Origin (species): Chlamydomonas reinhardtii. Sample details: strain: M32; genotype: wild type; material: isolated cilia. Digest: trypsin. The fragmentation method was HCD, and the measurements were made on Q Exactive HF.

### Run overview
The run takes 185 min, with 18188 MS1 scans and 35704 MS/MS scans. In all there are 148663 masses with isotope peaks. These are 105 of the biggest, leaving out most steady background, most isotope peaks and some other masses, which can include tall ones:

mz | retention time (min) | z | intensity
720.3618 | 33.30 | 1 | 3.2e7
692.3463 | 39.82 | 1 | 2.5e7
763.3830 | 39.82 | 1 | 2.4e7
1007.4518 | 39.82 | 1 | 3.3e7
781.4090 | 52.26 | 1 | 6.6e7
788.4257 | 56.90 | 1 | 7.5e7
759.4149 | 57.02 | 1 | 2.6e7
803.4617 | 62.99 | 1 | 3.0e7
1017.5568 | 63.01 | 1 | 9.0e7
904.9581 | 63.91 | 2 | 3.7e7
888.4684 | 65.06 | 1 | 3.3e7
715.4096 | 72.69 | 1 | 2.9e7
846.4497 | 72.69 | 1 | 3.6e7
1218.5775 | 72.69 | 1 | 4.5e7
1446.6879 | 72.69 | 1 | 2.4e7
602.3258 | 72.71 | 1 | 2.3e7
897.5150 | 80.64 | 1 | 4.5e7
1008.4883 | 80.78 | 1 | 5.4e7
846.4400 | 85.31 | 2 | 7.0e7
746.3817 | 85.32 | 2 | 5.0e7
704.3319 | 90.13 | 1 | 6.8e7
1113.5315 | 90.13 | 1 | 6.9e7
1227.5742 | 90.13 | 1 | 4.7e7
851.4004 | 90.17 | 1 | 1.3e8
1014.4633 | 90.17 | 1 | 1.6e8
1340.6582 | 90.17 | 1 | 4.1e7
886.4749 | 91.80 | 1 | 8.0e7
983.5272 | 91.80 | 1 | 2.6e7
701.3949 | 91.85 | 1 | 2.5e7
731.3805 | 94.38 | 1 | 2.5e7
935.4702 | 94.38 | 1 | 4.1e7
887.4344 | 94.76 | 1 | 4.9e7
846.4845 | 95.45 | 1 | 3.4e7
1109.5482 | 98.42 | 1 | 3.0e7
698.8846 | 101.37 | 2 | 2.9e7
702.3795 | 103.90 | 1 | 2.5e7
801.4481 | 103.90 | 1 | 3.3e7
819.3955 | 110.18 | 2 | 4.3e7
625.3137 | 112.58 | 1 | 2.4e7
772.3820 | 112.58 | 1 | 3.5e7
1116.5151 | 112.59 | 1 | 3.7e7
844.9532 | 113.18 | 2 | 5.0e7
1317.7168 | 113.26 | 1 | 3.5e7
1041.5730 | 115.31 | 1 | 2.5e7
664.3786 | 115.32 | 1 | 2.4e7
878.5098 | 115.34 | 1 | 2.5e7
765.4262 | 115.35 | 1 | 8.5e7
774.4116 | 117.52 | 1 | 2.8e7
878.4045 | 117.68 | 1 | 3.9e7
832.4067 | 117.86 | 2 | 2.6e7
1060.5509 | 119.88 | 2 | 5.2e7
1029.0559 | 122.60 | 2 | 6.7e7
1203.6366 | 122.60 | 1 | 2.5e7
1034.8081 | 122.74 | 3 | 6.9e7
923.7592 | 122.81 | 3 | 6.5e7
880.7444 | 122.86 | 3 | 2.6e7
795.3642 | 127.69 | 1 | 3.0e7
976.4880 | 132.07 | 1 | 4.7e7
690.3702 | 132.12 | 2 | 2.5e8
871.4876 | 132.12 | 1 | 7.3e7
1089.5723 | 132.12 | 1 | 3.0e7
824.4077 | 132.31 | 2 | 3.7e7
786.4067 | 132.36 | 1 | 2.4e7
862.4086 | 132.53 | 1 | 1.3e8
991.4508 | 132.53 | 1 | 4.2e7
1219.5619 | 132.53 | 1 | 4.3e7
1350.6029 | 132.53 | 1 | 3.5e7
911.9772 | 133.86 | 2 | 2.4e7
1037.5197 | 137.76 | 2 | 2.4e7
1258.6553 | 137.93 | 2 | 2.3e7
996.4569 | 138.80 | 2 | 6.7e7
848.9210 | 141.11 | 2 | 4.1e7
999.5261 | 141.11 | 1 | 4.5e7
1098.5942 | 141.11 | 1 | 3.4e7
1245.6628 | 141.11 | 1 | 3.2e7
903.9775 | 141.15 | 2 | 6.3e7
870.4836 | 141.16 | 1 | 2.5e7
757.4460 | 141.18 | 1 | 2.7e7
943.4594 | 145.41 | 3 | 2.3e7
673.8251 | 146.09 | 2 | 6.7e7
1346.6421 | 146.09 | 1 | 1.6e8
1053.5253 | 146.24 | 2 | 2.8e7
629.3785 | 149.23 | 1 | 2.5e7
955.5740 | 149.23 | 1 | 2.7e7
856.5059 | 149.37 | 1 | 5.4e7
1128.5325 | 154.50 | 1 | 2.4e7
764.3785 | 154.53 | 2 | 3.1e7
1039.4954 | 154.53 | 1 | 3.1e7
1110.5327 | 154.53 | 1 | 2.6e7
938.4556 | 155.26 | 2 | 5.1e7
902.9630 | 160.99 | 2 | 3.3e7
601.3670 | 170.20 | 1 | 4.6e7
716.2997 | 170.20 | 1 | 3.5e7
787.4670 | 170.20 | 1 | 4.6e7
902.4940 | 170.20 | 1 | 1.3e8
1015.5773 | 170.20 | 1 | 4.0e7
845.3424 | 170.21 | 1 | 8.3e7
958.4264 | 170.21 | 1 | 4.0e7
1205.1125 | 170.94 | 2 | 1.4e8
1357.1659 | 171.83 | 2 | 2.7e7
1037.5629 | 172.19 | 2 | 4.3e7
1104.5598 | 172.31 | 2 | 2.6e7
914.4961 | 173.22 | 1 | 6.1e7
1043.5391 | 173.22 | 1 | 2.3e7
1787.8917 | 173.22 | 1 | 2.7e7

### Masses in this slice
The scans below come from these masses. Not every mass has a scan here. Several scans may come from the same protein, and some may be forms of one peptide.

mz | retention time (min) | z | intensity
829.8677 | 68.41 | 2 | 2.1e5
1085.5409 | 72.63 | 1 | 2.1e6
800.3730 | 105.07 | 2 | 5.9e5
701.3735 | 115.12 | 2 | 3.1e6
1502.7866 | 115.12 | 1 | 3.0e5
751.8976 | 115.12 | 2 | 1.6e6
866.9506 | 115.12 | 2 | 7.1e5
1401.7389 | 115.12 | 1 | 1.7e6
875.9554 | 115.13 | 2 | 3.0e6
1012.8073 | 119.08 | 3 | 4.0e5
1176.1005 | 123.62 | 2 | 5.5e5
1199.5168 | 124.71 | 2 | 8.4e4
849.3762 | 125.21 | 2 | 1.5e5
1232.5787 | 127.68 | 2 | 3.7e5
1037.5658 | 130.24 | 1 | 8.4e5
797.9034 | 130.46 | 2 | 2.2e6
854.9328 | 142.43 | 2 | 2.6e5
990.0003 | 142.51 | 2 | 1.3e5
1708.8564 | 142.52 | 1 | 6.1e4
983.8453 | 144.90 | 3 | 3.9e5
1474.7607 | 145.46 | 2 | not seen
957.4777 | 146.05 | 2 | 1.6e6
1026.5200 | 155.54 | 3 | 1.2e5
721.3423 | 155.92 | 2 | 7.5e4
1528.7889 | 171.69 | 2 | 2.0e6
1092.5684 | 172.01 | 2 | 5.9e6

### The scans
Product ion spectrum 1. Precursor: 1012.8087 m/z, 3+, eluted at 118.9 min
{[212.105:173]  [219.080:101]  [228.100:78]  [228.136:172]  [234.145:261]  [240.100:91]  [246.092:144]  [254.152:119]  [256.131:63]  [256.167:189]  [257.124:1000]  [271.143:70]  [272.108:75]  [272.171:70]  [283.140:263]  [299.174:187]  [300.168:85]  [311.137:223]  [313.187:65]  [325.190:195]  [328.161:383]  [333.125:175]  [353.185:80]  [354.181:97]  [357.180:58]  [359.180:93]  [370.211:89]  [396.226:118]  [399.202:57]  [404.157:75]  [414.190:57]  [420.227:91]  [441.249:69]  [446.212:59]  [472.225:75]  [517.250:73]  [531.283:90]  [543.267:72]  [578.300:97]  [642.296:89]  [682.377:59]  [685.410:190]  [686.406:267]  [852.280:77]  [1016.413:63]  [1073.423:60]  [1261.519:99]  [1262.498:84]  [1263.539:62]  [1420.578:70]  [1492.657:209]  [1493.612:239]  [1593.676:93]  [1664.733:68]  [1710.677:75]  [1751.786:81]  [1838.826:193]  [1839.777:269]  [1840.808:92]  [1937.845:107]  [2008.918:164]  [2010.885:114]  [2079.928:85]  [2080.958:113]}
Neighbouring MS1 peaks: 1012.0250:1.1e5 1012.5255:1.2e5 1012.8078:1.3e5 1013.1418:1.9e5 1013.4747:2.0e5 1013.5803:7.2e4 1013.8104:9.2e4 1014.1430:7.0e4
Shortlist:
  GQAAIASMNLAAVSSATPC[Carbamidomethyl]RPC[Carbamidomethyl]EDGTWSK (prob. 90%)
Protein: Tyrosine-protein kinase ephrin type A/B receptor-like domain-containing protein (CHLRE_16g650600v5, A8J9H7)
Fragment ions: y2 (234.145), y3 (420.227), y5 (578.300), y12 (1492.657), y13 (1593.676), y14 (1664.733), y17 (1937.845), y18 (2008.918), y19 (2079.928), b3 (257.124), b4 (328.161), b5 (441.249), b3-NH3 (240.100), b4-NH3 (311.137), a4 (300.168), internal AAI (256.167), internal QAA (271.143), internal NLA (299.174), internal SMN (333.125), internal SATP (357.180), internal NLAA (370.211), internal SMNL (446.212)

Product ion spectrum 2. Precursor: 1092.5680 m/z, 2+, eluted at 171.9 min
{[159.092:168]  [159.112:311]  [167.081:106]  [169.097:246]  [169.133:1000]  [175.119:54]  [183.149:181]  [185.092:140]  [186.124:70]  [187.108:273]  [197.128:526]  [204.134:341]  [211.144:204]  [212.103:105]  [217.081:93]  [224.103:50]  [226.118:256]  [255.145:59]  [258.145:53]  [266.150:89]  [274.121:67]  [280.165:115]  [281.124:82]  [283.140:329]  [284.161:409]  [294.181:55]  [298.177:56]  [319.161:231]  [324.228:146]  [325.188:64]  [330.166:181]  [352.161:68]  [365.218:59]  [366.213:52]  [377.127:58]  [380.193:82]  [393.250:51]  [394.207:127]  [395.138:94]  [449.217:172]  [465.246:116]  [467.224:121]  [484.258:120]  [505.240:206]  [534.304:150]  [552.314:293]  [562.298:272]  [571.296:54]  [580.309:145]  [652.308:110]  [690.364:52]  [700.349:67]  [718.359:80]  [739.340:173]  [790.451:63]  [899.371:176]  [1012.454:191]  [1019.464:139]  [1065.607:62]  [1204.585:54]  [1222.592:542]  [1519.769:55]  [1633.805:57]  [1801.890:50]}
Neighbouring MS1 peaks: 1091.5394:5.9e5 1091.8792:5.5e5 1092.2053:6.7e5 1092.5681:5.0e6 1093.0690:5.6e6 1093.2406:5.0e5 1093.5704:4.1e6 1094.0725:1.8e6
Shortlist:
  SVPVPAGGPSLPILC[Carbamidomethyl]SFWDGK (prob. 99%)
Protein: Tyrosine-protein kinase ephrin type A/B receptor-like domain-containing protein (CHLRE_16g650600v5, A8J9H7)
Fragment ions: y2 (204.134), y3 (319.161), y4 (505.240), y5 (652.308), y6 (739.340), y7 (899.371), y8 (1012.454), y10 (1222.592), y13 (1519.769), y15 (1633.805), y17 (1801.890), b2 (187.108), b3 (284.161), y2-H2O (186.124), y10-H2O (1204.585), b2-H2O (169.097), b3-H2O (266.150), b4-H2O (365.218), a2 (159.112), internal GGP (212.103), internal PAG (226.118), internal PSL-H2O (280.165), internal PAGG (283.140), internal PVP (294.181), internal PSL (298.177), internal LPI (324.228), internal VPAG (325.188), internal C[Carbamidomethyl]SF-H2O (377.127), internal PAGGP (380.193), internal VPVP (393.250), internal C[Carbamidomethyl]SF (395.138), internal PAGGPS (467.224), internal PILC[Carbamidomethyl] (484.258), internal PILC[Carbamidomethyl]SF (718.359), imm W (159.092)

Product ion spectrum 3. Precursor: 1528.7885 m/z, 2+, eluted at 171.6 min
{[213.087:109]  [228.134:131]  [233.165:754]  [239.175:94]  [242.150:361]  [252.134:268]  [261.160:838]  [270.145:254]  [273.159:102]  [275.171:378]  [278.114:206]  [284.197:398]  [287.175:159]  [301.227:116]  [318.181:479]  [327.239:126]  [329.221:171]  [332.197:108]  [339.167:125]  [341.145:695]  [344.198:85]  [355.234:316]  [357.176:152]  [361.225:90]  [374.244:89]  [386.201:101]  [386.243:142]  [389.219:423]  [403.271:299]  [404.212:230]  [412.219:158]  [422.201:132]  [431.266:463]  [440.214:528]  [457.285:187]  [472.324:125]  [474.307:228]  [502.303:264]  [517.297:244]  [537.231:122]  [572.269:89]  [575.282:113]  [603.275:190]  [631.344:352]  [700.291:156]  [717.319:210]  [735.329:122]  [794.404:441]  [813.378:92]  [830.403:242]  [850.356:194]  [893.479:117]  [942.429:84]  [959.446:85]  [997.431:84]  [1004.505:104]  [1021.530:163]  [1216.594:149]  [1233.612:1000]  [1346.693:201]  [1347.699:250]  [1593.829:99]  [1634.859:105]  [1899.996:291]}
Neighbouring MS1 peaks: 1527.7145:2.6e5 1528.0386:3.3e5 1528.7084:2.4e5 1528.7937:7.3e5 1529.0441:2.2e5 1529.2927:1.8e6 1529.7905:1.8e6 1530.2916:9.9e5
Shortlist:
  IFIGIAPTASTNYDFVIPDQVYNLEGAK (prob. 90%)
Protein: Tyrosine-protein kinase ephrin type A/B receptor-like domain-containing protein (CHLRE_16g650600v5, A8J9H7)
Fragment ions: y3 (275.171), y4 (404.212), y5 (517.297), y6 (631.344), y7 (794.404), y8 (893.479), y9 (1021.530), y11 (1233.612), y12 (1346.693), b2 (261.160), b3 (374.244), b4 (431.266), y4-H2O (386.201), y9-NH3 (1004.505), y11-NH3 (1216.594), a2 (233.165), a4 (403.271), internal GIA (242.150), internal APT-H2O (252.134), internal APT (270.145), internal IGI (284.197), internal FIG (318.181), internal NLE-H2O (339.167), internal PDQ (341.145), internal IGIA (355.234), internal NLE (357.176), internal PDQV (440.214), internal PTASTN (572.269), internal PDQVY (603.275), internal PDQVYN (717.319), y12 iso1 (1347.699)

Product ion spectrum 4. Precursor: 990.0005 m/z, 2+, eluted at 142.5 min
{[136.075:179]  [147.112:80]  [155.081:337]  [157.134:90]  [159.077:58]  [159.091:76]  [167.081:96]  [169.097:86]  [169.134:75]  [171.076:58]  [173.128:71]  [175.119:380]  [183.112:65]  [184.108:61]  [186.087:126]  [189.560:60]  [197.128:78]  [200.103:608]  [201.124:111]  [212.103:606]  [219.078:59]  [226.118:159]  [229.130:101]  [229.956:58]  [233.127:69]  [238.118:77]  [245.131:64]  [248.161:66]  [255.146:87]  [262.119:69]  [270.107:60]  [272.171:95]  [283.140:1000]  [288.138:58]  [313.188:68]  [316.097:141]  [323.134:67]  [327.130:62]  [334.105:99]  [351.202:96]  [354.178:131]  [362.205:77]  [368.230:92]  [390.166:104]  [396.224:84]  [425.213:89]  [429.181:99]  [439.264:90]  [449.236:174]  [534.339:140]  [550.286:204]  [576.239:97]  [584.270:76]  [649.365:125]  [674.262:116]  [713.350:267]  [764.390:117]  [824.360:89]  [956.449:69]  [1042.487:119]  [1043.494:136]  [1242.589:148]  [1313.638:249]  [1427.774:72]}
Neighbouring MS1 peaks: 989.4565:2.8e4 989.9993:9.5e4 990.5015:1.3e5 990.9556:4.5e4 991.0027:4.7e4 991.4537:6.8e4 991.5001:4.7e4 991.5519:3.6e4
Shortlist:
  GAAAPNAIASLSNQYTSGGTK (prob. 99%)
Protein: Tyrosine-protein kinase ephrin type A/B receptor-like domain-containing protein (CHLRE_16g650600v5, A8J9H7)
Fragment ions: y1 (147.112), y2 (248.161), y4 (362.205), y5 (449.236), y6 (550.286), y7 (713.350), y10 (1042.487), y12 (1242.589), y13 (1313.638), b3 (200.103), internal APN (283.140), internal AAPN (354.178), internal PNAI (396.224), imm Y (136.075), y10 iso1 (1043.494)

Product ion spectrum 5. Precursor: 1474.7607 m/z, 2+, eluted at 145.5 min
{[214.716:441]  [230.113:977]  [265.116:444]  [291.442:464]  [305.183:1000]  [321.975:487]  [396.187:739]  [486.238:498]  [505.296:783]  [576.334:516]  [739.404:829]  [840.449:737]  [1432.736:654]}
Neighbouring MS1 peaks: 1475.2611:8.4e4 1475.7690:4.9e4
Shortlist:
  TTTGALSTTPTANLVSAGTYTVTYASIGTK (prob. 60%)
Protein: Tyrosine-protein kinase ephrin type A/B receptor-like domain-containing protein (CHLRE_16g650600v5, A8J9H7), if the peptide is right
Fragment ions: y3 (305.183), y5 (505.296), y6 (576.334), y7 (739.404), y8 (840.449), y14 (1432.736), internal TGA (230.113)

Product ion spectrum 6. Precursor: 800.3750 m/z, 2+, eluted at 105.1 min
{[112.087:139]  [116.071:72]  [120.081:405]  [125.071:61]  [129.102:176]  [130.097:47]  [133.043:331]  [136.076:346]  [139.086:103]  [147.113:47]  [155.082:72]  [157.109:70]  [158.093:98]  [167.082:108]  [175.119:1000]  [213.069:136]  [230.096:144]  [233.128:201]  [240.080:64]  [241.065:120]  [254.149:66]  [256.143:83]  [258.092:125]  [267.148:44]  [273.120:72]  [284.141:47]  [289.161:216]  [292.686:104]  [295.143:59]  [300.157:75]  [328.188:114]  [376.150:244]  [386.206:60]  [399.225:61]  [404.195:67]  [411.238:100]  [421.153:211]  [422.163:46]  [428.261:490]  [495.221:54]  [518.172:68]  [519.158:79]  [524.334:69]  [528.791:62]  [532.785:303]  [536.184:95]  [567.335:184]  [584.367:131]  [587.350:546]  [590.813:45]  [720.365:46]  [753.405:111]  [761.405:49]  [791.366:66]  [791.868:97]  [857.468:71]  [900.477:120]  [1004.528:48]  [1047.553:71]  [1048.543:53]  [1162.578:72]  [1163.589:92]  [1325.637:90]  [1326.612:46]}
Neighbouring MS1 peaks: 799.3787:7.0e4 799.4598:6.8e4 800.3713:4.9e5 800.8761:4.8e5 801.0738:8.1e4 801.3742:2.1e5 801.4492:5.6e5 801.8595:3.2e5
Shortlist:
  C[Carbamidomethyl]PYDFFADRPGVR (prob. 99%)
Protein: Tyrosine-protein kinase ephrin type A/B receptor-like domain-containing protein (CHLRE_16g650600v5, A8J9H7)
Fragment ions: y1 (175.119), y4 (428.261), y5 (584.367), y9++ (532.785), y12++ (720.365), b2 (258.092), b3 (421.153), b4 (536.184), y1-H2O (157.109), y1-NH3 (158.093), y4-NH3 (411.238), y5-NH3 (567.335), y7-NH3 (753.405), y8-NH3 (900.477), y9-NH3 (1047.553), y10-NH3 (1162.578), y11-NH3 (1325.637), b2-H2O (240.080), b4-H2O (518.172), a1 (133.043), a2 (230.096), p-H2O++ (791.366), p-NH3++ (791.868), internal PG (155.082), internal PGV (254.149), internal FF-CO (267.148), internal FF (295.143), internal PYD (376.150), imm R-NH3 (112.087), imm F (120.081), imm Y (136.076), y10-NH3 iso1 (1163.589)

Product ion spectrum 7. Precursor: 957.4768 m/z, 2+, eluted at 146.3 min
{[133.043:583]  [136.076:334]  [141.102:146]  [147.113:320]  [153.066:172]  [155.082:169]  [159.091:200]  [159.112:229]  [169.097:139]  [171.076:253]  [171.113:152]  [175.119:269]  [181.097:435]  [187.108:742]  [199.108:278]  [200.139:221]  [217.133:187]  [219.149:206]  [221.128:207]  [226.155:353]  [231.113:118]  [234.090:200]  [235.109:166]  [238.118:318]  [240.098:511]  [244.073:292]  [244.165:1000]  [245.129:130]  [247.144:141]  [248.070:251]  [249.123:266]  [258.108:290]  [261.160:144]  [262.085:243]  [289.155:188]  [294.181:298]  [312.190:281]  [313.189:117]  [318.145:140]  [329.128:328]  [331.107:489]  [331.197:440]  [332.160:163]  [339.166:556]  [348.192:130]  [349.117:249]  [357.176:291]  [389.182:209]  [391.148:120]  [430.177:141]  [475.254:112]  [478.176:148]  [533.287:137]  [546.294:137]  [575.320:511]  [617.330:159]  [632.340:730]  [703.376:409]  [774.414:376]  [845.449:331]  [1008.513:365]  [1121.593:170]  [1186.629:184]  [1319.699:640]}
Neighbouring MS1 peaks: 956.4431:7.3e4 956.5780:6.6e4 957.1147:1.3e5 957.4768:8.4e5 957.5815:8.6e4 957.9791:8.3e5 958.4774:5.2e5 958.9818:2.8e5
Shortlist:
  VSC[Carbamidomethyl]TFPTLYAAAGPFSPK (prob. 99%)
Protein: Tyrosine-protein kinase ephrin type A/B receptor-like domain-containing protein (CHLRE_16g650600v5, A8J9H7)
Fragment ions: y1 (147.113), y2 (244.165), y3 (331.197), y5 (575.320), y6 (632.340), y7 (703.376), y8 (774.414), y9 (845.449), y10 (1008.513), y11 (1121.593), y13 (1319.699), b2 (187.108), y2-H2O (226.155), y3-H2O (313.189), b2-H2O (169.097), b3-H2O (329.128), b4-H2O (430.177), a2 (159.112), internal GP (155.082), internal PT-CO (171.113), internal PT-H2O (181.097), internal PT (199.108), internal FP-CO (217.133), internal TF-CO (221.128), internal TF-H2O (231.113), internal C[Carbamidomethyl]T-CO (234.090), internal YA (235.109), internal C[Carbamidomethyl]T-H2O (244.073), internal FP (245.129), internal SC[Carbamidomethyl] (248.070), internal TF (249.123), internal C[Carbamidomethyl]T (262.085), internal PTL-H2O (294.181), internal PTL (312.190), internal SC[Carbamidomethyl]T-H2O (331.107), internal PFS (332.160), internal LYA (348.192), internal SC[Carbamidomethyl]T (349.117), internal GPFS (389.182), internal PTLY (475.254), internal PTLYA (546.294), internal PTLYAA (617.330), imm C(cam) (133.043), imm Y (136.076)

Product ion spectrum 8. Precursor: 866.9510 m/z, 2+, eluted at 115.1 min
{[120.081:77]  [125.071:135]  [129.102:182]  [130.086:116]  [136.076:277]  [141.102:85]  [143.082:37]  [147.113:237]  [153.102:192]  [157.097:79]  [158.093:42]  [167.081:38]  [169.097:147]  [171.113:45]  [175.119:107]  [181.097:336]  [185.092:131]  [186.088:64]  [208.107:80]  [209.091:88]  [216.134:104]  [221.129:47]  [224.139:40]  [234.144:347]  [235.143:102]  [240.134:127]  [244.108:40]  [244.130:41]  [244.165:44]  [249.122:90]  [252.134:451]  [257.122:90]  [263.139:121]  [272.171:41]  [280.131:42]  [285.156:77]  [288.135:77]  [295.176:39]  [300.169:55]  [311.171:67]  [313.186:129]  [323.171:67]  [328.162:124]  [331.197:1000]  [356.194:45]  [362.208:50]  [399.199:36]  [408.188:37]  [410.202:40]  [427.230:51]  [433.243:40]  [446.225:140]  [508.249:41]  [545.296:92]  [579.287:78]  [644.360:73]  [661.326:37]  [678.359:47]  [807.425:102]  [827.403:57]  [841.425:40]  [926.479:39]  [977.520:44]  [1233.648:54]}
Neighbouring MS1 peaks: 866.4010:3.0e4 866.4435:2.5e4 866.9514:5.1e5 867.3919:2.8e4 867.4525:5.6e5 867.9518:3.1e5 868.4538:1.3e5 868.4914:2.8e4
Shortlist:
  TFT[Dehydrated]PAAANAVYVVDPSK (prob. 80%)
Protein: Tyrosine-protein kinase ephrin type A/B receptor-like domain-containing protein (CHLRE_16g650600v5, A8J9H7), if the peptide is right
Fragment ions: y1 (147.113), y2 (234.144), y3 (331.197), y4 (446.225), y5 (545.296), y6 (644.360), y7 (807.425), y9 (977.520), y12 (1233.648), b2 (249.122), b9 (827.403), b10 (926.479), y1-H2O (129.102), y1-NH3 (130.086), y2-H2O (216.134), y3-H2O (313.186), a2 (221.129), internal PA-CO (141.102), internal AA (143.082), internal T[Dehydrated]P-CO (153.102), internal PS-CO (157.097), internal AN-CO (158.093), internal PS-H2O (167.081), internal PA (169.097), internal AV (171.113), internal T[Dehydrated]P (181.097), internal PS (185.092), internal AN (186.088), internal VY-CO (235.143), internal PAA (240.134), internal T[Dehydrated]PA (252.134), internal AAN (257.122), internal VY (263.139), internal NAV (285.156), internal PAAA (311.171), internal T[Dehydrated]PAA (323.171), internal AAAN (328.162), internal ANAV (356.194), internal VYV (362.208), internal FT[Dehydrated]PA (399.199), internal AVYV (433.243), imm F (120.081), imm Y (136.076)

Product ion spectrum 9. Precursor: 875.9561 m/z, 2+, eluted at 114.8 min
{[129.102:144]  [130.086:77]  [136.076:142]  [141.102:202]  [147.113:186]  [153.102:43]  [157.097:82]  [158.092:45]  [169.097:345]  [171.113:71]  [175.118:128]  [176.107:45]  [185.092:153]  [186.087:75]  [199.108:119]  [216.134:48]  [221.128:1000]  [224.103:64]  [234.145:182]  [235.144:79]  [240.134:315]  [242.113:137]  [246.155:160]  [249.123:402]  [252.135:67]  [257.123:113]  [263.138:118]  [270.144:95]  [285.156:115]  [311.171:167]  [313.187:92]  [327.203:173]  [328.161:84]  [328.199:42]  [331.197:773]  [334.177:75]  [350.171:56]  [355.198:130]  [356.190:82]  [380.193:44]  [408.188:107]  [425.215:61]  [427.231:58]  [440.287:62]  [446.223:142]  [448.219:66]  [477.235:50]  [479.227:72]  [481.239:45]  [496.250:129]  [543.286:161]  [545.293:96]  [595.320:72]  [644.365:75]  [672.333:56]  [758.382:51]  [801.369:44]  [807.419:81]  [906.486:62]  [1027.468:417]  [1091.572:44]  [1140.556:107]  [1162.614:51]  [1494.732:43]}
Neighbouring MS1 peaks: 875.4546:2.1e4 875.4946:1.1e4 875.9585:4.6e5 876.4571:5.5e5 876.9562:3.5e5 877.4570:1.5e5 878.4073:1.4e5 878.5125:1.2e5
Shortlist:
  TFTPAAANAVYVVDPSK (prob. 99%)
Protein: Tyrosine-protein kinase ephrin type A/B receptor-like domain-containing protein (CHLRE_16g650600v5, A8J9H7)
Fragment ions: y1 (147.113), y2 (234.145), y3 (331.197), y4 (446.223), y5 (545.293), y6 (644.365), y7 (807.419), y8 (906.486), y10 (1091.572), y11 (1162.614), b2 (249.123), b3 (350.171), y1-H2O (129.102), y1-NH3 (130.086), y2-H2O (216.134), y3-H2O (313.187), a2 (221.128), internal PA-CO (141.102), internal PS-CO (157.097), internal AN-CO (158.092), internal PA (169.097), internal AV (171.113), internal PS (185.092), internal AN (186.087), internal TP (199.108), internal VY-CO (235.144), internal PAA (240.134), internal TPA-H2O (252.135), internal AAN (257.123), internal VY (263.138), internal TPA (270.144), internal NAV (285.156), internal PAAA (311.171), internal AAAN (328.161), internal AVY (334.177), internal ANAV (356.190), internal PAAAN (425.215), internal NAVY (448.219), internal YVVD (477.235), internal PAAANA (496.250), imm Y (136.076)

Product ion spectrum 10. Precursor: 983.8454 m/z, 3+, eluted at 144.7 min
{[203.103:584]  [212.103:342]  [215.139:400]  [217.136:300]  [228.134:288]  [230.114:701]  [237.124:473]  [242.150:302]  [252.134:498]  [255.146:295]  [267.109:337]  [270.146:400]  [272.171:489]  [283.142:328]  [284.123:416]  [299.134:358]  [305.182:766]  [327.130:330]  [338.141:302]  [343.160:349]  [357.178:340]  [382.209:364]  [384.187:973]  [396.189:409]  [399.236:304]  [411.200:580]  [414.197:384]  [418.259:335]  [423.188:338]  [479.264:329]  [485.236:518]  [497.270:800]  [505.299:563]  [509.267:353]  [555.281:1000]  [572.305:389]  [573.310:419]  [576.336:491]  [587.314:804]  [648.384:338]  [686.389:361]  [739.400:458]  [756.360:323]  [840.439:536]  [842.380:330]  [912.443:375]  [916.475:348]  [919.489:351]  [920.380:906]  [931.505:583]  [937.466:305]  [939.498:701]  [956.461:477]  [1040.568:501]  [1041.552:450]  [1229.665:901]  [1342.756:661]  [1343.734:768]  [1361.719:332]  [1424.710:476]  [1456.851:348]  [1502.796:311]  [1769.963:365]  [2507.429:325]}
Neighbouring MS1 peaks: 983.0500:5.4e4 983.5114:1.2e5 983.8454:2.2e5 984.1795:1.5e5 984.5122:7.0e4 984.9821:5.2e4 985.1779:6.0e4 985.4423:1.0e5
Shortlist:
  TTTGALSTTPTANLVSAGTYTVTYASIGTK via the M+1 peak (prob. 80%)
  TTTGALSTTPTAN[Deamidated]LVSAGTYTVTYASIGTK (prob. 5%)
The 1 Da shift has two readings: isotope or deamidation.
Protein: Tyrosine-protein kinase ephrin type A/B receptor-like domain-containing protein (CHLRE_16g650600v5, A8J9H7)
Fragment ions, assuming the first: y3 (305.182), y4 (418.259), y5 (505.299), y6 (576.336), y7 (739.400), y8 (840.439), y9 (939.498), y10 (1040.568), y13 (1361.719), b2 (203.103), b4-H2O (343.160), b5-H2O (414.197), internal TGA-H2O (212.103), internal TGA (230.114), internal GAL (242.150), internal PTA-H2O (252.134), internal PTA (270.146), internal PTAN (384.187), internal GTYT (423.188), internal PTANL (497.270)

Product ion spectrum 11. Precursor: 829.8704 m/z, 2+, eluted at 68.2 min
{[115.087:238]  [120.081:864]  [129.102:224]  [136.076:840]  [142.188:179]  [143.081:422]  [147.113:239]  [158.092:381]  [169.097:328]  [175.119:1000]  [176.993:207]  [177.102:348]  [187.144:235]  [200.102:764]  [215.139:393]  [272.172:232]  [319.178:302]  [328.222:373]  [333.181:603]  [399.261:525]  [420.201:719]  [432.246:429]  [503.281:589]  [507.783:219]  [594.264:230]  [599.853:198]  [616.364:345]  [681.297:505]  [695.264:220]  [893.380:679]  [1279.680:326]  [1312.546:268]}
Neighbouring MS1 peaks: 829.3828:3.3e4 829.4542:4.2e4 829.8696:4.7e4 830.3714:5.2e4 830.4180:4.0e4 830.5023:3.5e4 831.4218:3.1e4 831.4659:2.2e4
Shortlist:
  AAGFYANAPDSATSC[Carbamidomethyl]R (prob. 90%)
Protein: Tyrosine-protein kinase ephrin type A/B receptor-like domain-containing protein (CHLRE_16g650600v5, A8J9H7)
Fragment ions: y1 (175.119), y5 (594.264), y6 (681.297), y8 (893.380), y12 (1312.546), b2 (143.081), b3 (200.102), y1-NH3 (158.092), a2 (115.087), internal AP (169.097), imm F (120.081), imm Y (136.076)

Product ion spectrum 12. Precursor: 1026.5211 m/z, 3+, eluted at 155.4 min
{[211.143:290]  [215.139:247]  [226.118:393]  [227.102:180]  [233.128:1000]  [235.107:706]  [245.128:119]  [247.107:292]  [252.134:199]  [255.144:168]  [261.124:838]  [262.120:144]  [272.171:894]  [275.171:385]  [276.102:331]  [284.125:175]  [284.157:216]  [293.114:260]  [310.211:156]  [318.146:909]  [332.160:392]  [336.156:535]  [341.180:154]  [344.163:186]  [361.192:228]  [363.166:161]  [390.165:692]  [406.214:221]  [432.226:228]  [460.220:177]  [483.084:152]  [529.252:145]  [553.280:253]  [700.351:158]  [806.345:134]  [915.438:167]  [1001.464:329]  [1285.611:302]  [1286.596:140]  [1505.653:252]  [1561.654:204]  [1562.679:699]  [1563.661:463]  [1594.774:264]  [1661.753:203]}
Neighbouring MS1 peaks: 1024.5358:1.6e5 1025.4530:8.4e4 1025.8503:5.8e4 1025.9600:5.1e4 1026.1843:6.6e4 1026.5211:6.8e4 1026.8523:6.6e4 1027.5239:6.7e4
Shortlist:
  AYTISGMVAGPAYAKPIVTGPDTNFFMAGK via the M+2 peak (prob. 90%)
Protein: Tyrosine-protein kinase ephrin type A/B receptor-like domain-containing protein (CHLRE_16g650600v5, A8J9H7)
Fragment ions: y3 (275.171), y4 (406.214), y5 (553.280), y6 (700.351), y8 (915.438), b2 (235.107), b3 (336.156), b3-H2O (318.146), internal AGP (226.118), internal SGM (276.102), internal PIV (310.211), internal PAY (332.160), internal TNF (363.166)

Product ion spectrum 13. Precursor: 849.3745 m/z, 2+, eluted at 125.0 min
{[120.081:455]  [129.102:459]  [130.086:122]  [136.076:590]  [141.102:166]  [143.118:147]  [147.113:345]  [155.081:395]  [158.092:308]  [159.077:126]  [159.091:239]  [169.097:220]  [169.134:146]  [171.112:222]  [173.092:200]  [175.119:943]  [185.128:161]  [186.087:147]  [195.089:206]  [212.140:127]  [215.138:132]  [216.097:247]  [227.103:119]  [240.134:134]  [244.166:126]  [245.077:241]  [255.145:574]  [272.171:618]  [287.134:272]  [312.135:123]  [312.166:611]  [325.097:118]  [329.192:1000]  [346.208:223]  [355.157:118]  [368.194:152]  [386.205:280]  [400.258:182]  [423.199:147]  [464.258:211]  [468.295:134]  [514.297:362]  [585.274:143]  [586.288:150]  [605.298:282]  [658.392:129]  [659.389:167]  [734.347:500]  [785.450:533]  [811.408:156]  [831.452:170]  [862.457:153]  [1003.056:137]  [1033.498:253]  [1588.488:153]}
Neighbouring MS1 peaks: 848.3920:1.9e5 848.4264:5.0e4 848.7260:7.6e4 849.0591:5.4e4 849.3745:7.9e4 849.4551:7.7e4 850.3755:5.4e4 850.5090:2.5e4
Shortlist:
  SGAYADNLGDEFEGPR (prob. 65%)
Protein: Tyrosine-protein kinase ephrin type A/B receptor-like domain-containing protein (CHLRE_16g650600v5, A8J9H7), if the peptide is right
Fragment ions: y1 (175.119), y2 (272.171), y3 (329.192), y5 (605.298), y6 (734.347), b3 (216.097), y1-NH3 (158.092), y2-NH3 (255.145), y3-NH3 (312.166), internal LG-CO (143.118), internal GP (155.081), internal LG (171.112), internal DE (245.077), imm F (120.081), imm Y (136.076)

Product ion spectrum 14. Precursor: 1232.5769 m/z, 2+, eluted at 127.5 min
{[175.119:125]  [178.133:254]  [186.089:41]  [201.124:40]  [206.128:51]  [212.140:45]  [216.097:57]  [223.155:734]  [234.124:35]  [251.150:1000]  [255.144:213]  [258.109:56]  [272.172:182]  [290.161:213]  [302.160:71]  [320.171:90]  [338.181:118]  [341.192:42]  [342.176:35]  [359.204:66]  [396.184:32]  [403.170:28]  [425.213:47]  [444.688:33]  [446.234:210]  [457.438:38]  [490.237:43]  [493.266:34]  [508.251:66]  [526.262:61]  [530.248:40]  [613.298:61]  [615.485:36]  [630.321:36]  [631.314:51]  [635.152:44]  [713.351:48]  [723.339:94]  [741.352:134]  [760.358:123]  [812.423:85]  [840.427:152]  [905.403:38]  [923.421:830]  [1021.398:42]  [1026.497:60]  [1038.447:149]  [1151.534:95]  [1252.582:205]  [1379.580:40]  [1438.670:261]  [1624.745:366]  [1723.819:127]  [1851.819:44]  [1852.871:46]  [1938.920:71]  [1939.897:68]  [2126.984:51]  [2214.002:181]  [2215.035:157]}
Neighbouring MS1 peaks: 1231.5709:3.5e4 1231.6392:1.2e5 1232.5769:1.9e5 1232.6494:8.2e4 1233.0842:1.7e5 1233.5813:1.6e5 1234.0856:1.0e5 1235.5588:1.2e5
Shortlist:
  HLSSTSQVWWTIDYGAGESSPR (prob. 99%)
Protein: Tyrosine-protein kinase ephrin type A/B receptor-like domain-containing protein (CHLRE_16g650600v5, A8J9H7)
Fragment ions: y1 (175.119), y2 (272.172), y3 (359.204), y4 (446.234), y8 (760.358), y9 (923.421), y10 (1038.447), y11 (1151.534), y12 (1252.582), y13 (1438.670), y14 (1624.745), y15 (1723.819), y17 (1938.920), y19 (2126.984), y20 (2214.002), b2 (251.150), b3 (338.181), b4 (425.213), b5 (526.262), b6 (613.298), b7 (741.352), b8 (840.427), b9 (1026.497), y2-NH3 (255.144), y3-H2O (341.192), y3-NH3 (342.176), y9-H2O (905.403), b3-H2O (320.171), b5-H2O (508.251), b7-H2O (723.339), a2 (223.155), a8 (812.423), internal GAG (186.089), internal LS (201.124), internal SQ (216.097), internal AGE (258.109)

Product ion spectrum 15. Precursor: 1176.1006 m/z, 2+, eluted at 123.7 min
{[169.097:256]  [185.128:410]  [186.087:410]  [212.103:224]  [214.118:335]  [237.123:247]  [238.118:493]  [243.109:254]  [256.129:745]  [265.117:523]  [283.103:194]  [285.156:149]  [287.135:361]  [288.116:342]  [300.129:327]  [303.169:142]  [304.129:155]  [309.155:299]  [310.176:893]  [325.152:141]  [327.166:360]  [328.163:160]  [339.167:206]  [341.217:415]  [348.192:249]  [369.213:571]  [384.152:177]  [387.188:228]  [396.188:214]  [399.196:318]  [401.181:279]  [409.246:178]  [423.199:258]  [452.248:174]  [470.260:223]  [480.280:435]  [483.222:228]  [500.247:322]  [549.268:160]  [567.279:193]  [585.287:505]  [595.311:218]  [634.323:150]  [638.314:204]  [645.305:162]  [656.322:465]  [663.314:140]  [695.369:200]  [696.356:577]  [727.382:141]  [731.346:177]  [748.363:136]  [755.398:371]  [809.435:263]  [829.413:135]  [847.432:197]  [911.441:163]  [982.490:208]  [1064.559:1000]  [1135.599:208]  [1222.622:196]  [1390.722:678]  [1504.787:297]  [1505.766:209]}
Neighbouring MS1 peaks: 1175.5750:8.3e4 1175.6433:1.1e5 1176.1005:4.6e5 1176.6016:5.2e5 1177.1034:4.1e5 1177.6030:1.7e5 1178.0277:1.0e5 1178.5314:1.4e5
Shortlist:
  ALYTGQNVNPASAPSAITDAVYK (prob. 99%)
Protein: Tyrosine-protein kinase ephrin type A/B receptor-like domain-containing protein (CHLRE_16g650600v5, A8J9H7)
Fragment ions: y2 (310.176), y3 (409.246), y4 (480.280), y5 (595.311), y6 (696.356), y7 (809.435), y10 (1064.559), y11 (1135.599), y12 (1222.622), y14 (1390.722), y15 (1504.787), b2 (185.128), b3 (348.192), b6 (634.323), b7 (748.363), b8 (847.432), b7-NH3 (731.346), b8-H2O (829.413), internal PAS-H2O (238.118), internal PAS (256.129), internal TGQ (287.135), internal TDA (288.116), internal GQN (300.129), internal PASA (327.166), internal NVN (328.163), internal PSAI (369.213), internal TDAV (387.188), internal GQNV (399.196), internal TGQN (401.181), internal PSAIT (470.260), internal PSAITD (585.287)

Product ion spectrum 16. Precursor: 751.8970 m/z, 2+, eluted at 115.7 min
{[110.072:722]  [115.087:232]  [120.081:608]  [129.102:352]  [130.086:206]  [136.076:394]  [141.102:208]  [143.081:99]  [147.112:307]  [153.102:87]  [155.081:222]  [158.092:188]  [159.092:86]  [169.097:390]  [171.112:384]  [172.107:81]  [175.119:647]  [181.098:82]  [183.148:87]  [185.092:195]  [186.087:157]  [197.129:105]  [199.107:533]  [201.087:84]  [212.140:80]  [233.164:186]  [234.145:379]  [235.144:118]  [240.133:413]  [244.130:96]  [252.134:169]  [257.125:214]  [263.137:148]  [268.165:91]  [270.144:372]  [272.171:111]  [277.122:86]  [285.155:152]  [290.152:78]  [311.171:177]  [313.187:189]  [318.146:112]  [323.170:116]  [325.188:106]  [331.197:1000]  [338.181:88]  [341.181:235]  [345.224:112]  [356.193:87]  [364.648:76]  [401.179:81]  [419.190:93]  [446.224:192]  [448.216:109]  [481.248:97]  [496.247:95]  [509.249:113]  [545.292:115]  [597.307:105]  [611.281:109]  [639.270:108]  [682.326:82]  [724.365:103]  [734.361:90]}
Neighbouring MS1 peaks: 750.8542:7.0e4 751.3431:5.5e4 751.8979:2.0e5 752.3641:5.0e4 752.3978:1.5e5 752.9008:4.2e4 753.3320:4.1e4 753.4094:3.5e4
Relative to scan 9, the neutral mass is about 248.12 Da lighter. The two peak together, so the shorter may have broken off the longer in the ion source. Shared peaks include that scan's y1, y2, y3, y4 and y5.
Shortlist:
  TPAAANAVYVVDPSK (prob. 99%)
Protein: Tyrosine-protein kinase ephrin type A/B receptor-like domain-containing protein (CHLRE_16g650600v5, A8J9H7)
Fragment ions: y1 (147.112), y2 (234.145), y3 (331.197), y4 (446.224), y5 (545.292), b2 (199.107), b3 (270.144), b4 (341.181), y1-H2O (129.102), y1-NH3 (130.086), y3-H2O (313.187), b2-H2O (181.098), b3-H2O (252.134), b4-H2O (323.170), a2 (171.112), internal PAA (240.133), internal AAN (257.125), internal NAV (285.155), internal PAAA (311.171), internal ANAV (356.193), internal NAVY (448.216), internal PAAANA (496.247), imm Y (136.076)

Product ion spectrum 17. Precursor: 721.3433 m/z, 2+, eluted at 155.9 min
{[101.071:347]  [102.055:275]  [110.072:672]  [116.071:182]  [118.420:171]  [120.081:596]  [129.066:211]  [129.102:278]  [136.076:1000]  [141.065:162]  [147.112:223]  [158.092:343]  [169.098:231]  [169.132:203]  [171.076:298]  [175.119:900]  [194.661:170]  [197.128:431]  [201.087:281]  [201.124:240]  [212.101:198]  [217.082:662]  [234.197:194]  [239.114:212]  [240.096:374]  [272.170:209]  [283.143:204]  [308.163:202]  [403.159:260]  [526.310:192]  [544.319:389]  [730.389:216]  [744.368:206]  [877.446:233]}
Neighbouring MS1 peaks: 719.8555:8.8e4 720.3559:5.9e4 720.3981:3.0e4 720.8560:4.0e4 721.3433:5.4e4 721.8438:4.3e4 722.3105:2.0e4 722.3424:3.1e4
Shortlist:
  TDANYFADQQLR (prob. 80%)
Protein: Tyrosine-protein kinase ephrin type A/B receptor-like domain-containing protein (CHLRE_16g650600v5, A8J9H7), if the peptide is right
Fragment ions: y1 (175.119), y4 (544.319), y6 (730.389), y7 (877.446), b2 (217.082), y1-NH3 (158.092), y4-H2O (526.310), imm Q (101.071), imm F (120.081), imm Y (136.076)

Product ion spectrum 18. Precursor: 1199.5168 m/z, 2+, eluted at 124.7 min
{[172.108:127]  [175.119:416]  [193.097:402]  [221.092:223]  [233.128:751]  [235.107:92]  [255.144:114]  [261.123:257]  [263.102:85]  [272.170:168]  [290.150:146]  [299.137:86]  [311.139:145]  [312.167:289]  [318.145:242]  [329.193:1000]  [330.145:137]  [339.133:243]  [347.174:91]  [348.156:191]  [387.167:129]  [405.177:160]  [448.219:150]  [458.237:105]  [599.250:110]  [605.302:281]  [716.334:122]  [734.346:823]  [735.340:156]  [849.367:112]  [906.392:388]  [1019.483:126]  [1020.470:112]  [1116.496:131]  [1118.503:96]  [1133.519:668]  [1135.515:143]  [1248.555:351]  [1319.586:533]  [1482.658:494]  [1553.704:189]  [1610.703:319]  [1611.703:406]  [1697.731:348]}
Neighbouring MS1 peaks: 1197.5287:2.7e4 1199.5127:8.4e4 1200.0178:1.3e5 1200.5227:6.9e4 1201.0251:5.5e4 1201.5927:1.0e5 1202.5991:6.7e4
Shortlist:
  GYYGPYSGAYADNLGDEFEGPR (prob. 99%)
Protein: Tyrosine-protein kinase ephrin type A/B receptor-like domain-containing protein (CHLRE_16g650600v5, A8J9H7)
Fragment ions: y1 (175.119), y2 (272.170), y3 (329.193), y4 (458.237), y5 (605.302), y6 (734.346), y7 (849.367), y8 (906.392), y9 (1019.483), y10 (1133.519), y11 (1248.555), y12 (1319.586), y13 (1482.658), y14 (1553.704), y15 (1610.703), y16 (1697.731), b2 (221.092), y2-NH3 (255.144), y3-NH3 (312.167), y6-H2O (716.334), y10-NH3 (1116.496), a2 (193.097), internal PY-CO (233.128), internal AY (235.107), internal PY (261.123), internal YGP (318.145), internal PYS-H2O (330.145), internal PYS (348.156), internal GPYS (405.177), y15 iso1 (1611.703)

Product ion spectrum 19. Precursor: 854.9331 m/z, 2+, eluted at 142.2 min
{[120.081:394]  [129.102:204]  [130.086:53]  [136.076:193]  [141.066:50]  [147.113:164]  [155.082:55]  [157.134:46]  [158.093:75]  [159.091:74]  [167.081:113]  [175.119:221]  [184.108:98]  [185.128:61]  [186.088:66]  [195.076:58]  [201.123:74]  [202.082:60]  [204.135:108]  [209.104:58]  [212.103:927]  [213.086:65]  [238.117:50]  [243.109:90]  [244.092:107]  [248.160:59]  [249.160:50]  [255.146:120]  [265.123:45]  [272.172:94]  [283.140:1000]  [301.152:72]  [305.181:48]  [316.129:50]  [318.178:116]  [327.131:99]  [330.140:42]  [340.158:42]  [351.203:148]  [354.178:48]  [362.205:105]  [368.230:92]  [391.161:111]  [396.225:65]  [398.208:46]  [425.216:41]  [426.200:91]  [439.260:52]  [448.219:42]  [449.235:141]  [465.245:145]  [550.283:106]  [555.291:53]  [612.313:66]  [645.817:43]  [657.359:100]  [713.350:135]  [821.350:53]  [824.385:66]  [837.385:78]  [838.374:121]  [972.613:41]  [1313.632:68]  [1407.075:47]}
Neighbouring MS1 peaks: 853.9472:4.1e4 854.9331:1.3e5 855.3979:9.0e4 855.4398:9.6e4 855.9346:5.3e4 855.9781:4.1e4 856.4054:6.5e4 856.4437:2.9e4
Against scan 4, the neutral mass is about 270.13 Da lighter. Recurring here: that scan's y1, y2, y4, y5, y6, y7 and y13.
Shortlist:
  PNAIASLSNQYTSGGTK (prob. 98%)
Protein: Tyrosine-protein kinase ephrin type A/B receptor-like domain-containing protein (CHLRE_16g650600v5, A8J9H7)
Fragment ions: y1 (147.113), y2 (248.160), y3 (305.181), y4 (362.205), y5 (449.235), y6 (550.283), y7 (713.350), y13 (1313.632), b2 (212.103), b3 (283.140), b4 (396.225), y1-H2O (129.102), y1-NH3 (130.086), y8-NH3 (824.385), b2-NH3 (195.076), a2 (184.108), a3 (255.146), a4 (368.230), internal AI-CO (157.134), internal NA-CO (158.093), internal AI (185.128), internal NA (186.088), internal SL (201.123), internal SN (202.082), internal NQ (243.109), internal SNQ (330.140), imm Y (136.076)

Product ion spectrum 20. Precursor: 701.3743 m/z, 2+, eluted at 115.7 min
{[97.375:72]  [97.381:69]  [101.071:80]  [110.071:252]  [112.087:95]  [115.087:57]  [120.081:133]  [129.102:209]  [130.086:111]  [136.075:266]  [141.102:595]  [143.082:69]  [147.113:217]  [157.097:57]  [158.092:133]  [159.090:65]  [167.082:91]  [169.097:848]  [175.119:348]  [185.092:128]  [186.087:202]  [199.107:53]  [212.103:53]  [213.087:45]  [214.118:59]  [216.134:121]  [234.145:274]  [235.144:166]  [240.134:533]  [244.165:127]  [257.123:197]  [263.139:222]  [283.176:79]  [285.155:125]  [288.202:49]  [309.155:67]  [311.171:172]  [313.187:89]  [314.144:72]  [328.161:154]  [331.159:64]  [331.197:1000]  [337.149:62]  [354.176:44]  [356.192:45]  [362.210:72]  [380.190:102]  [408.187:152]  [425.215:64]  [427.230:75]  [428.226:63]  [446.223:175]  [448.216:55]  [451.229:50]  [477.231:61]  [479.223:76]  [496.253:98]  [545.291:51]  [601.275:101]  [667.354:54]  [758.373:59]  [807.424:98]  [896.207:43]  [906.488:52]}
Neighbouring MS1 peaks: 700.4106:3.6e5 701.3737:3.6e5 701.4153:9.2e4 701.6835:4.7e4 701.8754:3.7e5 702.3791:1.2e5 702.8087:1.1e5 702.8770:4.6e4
Compared with scan 16, the neutral mass is about 101.05 Da lighter. The two peak together, so the shorter may have broken off the longer in the ion source. Shared peaks include scan 16's y1, y2, y3, y4 and y5. Shifted by that mass: scan 16's b3 to 169.097 (b2 here), b4 to 240.134 (b3 here).
Shortlist:
  PAAANAVYVVDPSK (prob. 99%)
Protein: Tyrosine-protein kinase ephrin type A/B receptor-like domain-containing protein (CHLRE_16g650600v5, A8J9H7)
Fragment ions: y1 (147.113), y2 (234.145), y3 (331.197), y4 (446.223), y5 (545.291), y7 (807.424), y8 (906.488), b2 (169.097), b3 (240.134), b4 (311.171), b5 (425.215), b6 (496.253), y1-H2O (129.102), y1-NH3 (130.086), y2-H2O (216.134), y3-H2O (313.187), b5-NH3 (408.187), b6-NH3 (479.223), a2 (141.102), a4 (283.176), internal AA-CO (115.087), internal AA (143.082), internal PS-CO (157.097), internal AN-CO (158.092), internal PS-H2O (167.082), internal PS (185.092), internal AN (186.087), internal DP (213.087), internal AAA (214.118), internal VY-CO (235.144), internal AAN (257.123), internal VY (263.139), internal NAV (285.155), internal AAAN (328.161), internal ANAV (356.192), internal NAVY (448.216), internal YVVD (477.231), imm Y (136.075)

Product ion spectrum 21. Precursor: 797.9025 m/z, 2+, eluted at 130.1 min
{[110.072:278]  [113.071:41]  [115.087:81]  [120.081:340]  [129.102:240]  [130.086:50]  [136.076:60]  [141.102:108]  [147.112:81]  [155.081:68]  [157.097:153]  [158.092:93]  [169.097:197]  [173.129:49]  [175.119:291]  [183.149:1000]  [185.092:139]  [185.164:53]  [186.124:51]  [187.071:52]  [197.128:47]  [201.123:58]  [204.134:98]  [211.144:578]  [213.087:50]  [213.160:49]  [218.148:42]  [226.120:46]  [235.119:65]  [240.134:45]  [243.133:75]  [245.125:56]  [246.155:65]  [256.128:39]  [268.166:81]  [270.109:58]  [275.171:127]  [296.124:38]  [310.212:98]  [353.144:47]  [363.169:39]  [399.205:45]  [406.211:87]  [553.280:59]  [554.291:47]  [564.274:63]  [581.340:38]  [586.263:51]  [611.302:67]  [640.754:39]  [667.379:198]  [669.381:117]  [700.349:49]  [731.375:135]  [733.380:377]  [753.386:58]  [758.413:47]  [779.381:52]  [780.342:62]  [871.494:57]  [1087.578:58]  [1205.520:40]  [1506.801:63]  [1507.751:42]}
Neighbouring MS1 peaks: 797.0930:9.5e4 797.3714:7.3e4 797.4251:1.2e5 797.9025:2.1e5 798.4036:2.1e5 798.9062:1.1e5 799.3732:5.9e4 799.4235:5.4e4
Shortlist:
  PIVTGPDTNFFMAGK (prob. 99%)
Protein: Tyrosine-protein kinase ephrin type A/B receptor-like domain-containing protein (CHLRE_16g650600v5, A8J9H7)
Fragment ions: y1 (147.112), y2 (204.134), y3 (275.171), y4 (406.211), y5 (553.280), y6 (700.349), b2 (211.144), b3 (310.212), y1-H2O (129.102), y1-NH3 (130.086), y2-H2O (186.124), a2 (183.149), internal TGP (256.128), internal GPD (270.109), imm F (120.081)

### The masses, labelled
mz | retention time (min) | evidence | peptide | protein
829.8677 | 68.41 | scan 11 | AAGFYANAPDSATSC[Carbamidomethyl]R | Tyrosine-protein kinase ephrin type A/B receptor-like domain-containing protein (A8J9H7)
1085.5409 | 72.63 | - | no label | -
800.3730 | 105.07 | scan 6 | C[Carbamidomethyl]PYDFFADRPGVR | Tyrosine-protein kinase ephrin type A/B receptor-like domain-containing protein (A8J9H7)
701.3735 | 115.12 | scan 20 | PAAANAVYVVDPSK | Tyrosine-protein kinase ephrin type A/B receptor-like domain-containing protein (A8J9H7)
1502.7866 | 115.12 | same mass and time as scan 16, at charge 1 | TPAAANAVYVVDPSK | Tyrosine-protein kinase ephrin type A/B receptor-like domain-containing protein (A8J9H7)
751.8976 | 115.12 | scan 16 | TPAAANAVYVVDPSK | Tyrosine-protein kinase ephrin type A/B receptor-like domain-containing protein (A8J9H7)
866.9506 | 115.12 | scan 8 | TFT[Dehydrated]PAAANAVYVVDPSK (uncertain) | Tyrosine-protein kinase ephrin type A/B receptor-like domain-containing protein (A8J9H7), if the peptide is right
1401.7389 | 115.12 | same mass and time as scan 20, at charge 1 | PAAANAVYVVDPSK | Tyrosine-protein kinase ephrin type A/B receptor-like domain-containing protein (A8J9H7)
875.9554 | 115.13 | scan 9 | TFTPAAANAVYVVDPSK | Tyrosine-protein kinase ephrin type A/B receptor-like domain-containing protein (A8J9H7)
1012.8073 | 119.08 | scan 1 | GQAAIASMNLAAVSSATPC[Carbamidomethyl]RPC[Carbamidomethyl]EDGTWSK | Tyrosine-protein kinase ephrin type A/B receptor-like domain-containing protein (A8J9H7)
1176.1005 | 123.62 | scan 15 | ALYTGQNVNPASAPSAITDAVYK | Tyrosine-protein kinase ephrin type A/B receptor-like domain-containing protein (A8J9H7)
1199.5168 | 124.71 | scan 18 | GYYGPYSGAYADNLGDEFEGPR | Tyrosine-protein kinase ephrin type A/B receptor-like domain-containing protein (A8J9H7)
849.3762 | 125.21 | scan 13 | SGAYADNLGDEFEGPR (uncertain) | Tyrosine-protein kinase ephrin type A/B receptor-like domain-containing protein (A8J9H7), if the peptide is right
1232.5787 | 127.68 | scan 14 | HLSSTSQVWWTIDYGAGESSPR | Tyrosine-protein kinase ephrin type A/B receptor-like domain-containing protein (A8J9H7)
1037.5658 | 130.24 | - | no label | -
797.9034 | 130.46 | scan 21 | PIVTGPDTNFFMAGK | Tyrosine-protein kinase ephrin type A/B receptor-like domain-containing protein (A8J9H7)
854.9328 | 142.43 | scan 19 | PNAIASLSNQYTSGGTK | Tyrosine-protein kinase ephrin type A/B receptor-like domain-containing protein (A8J9H7)
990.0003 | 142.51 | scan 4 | GAAAPNAIASLSNQYTSGGTK | Tyrosine-protein kinase ephrin type A/B receptor-like domain-containing protein (A8J9H7)
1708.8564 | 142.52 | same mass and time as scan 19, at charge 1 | PNAIASLSNQYTSGGTK | Tyrosine-protein kinase ephrin type A/B receptor-like domain-containing protein (A8J9H7)
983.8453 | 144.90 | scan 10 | TTTGALSTTPTANLVSAGTYTVTYASIGTK via the M+1 peak (uncertain) | Tyrosine-protein kinase ephrin type A/B receptor-like domain-containing protein (A8J9H7)
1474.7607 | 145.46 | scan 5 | TTTGALSTTPTANLVSAGTYTVTYASIGTK (uncertain) | Tyrosine-protein kinase ephrin type A/B receptor-like domain-containing protein (A8J9H7), if the peptide is right
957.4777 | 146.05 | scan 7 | VSC[Carbamidomethyl]TFPTLYAAAGPFSPK | Tyrosine-protein kinase ephrin type A/B receptor-like domain-containing protein (A8J9H7)
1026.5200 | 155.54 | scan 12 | AYTISGMVAGPAYAKPIVTGPDTNFFMAGK via the M+2 peak | Tyrosine-protein kinase ephrin type A/B receptor-like domain-containing protein (A8J9H7)
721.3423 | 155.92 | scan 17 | TDANYFADQQLR (uncertain) | Tyrosine-protein kinase ephrin type A/B receptor-like domain-containing protein (A8J9H7), if the peptide is right
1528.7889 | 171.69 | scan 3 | IFIGIAPTASTNYDFVIPDQVYNLEGAK | Tyrosine-protein kinase ephrin type A/B receptor-like domain-containing protein (A8J9H7)
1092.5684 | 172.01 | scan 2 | SVPVPAGGPSLPILC[Carbamidomethyl]SFWDGK | Tyrosine-protein kinase ephrin type A/B receptor-like domain-containing protein (A8J9H7)

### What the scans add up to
- Scans 1, 2, 3, 4, 6, 7, 9, 10, 11, 12, 14, 15, 16, 18, 19, 20 and 21: 17 peptides of Tyrosine-protein kinase ephrin type A/B receptor-like domain-containing protein (CHLRE_16g650600v5, A8J9H7). These scans cover residues 96-125, 207-234, 252-268, 411-432, 441-461, 646-666, 1053-1075, 1108-1125, 1371-1399, 1513-1542, 1751-1766, 1771-1792 and 1797-1809 of its 1987 residues. Scans 5, 8, 13 and 17 may belong here too.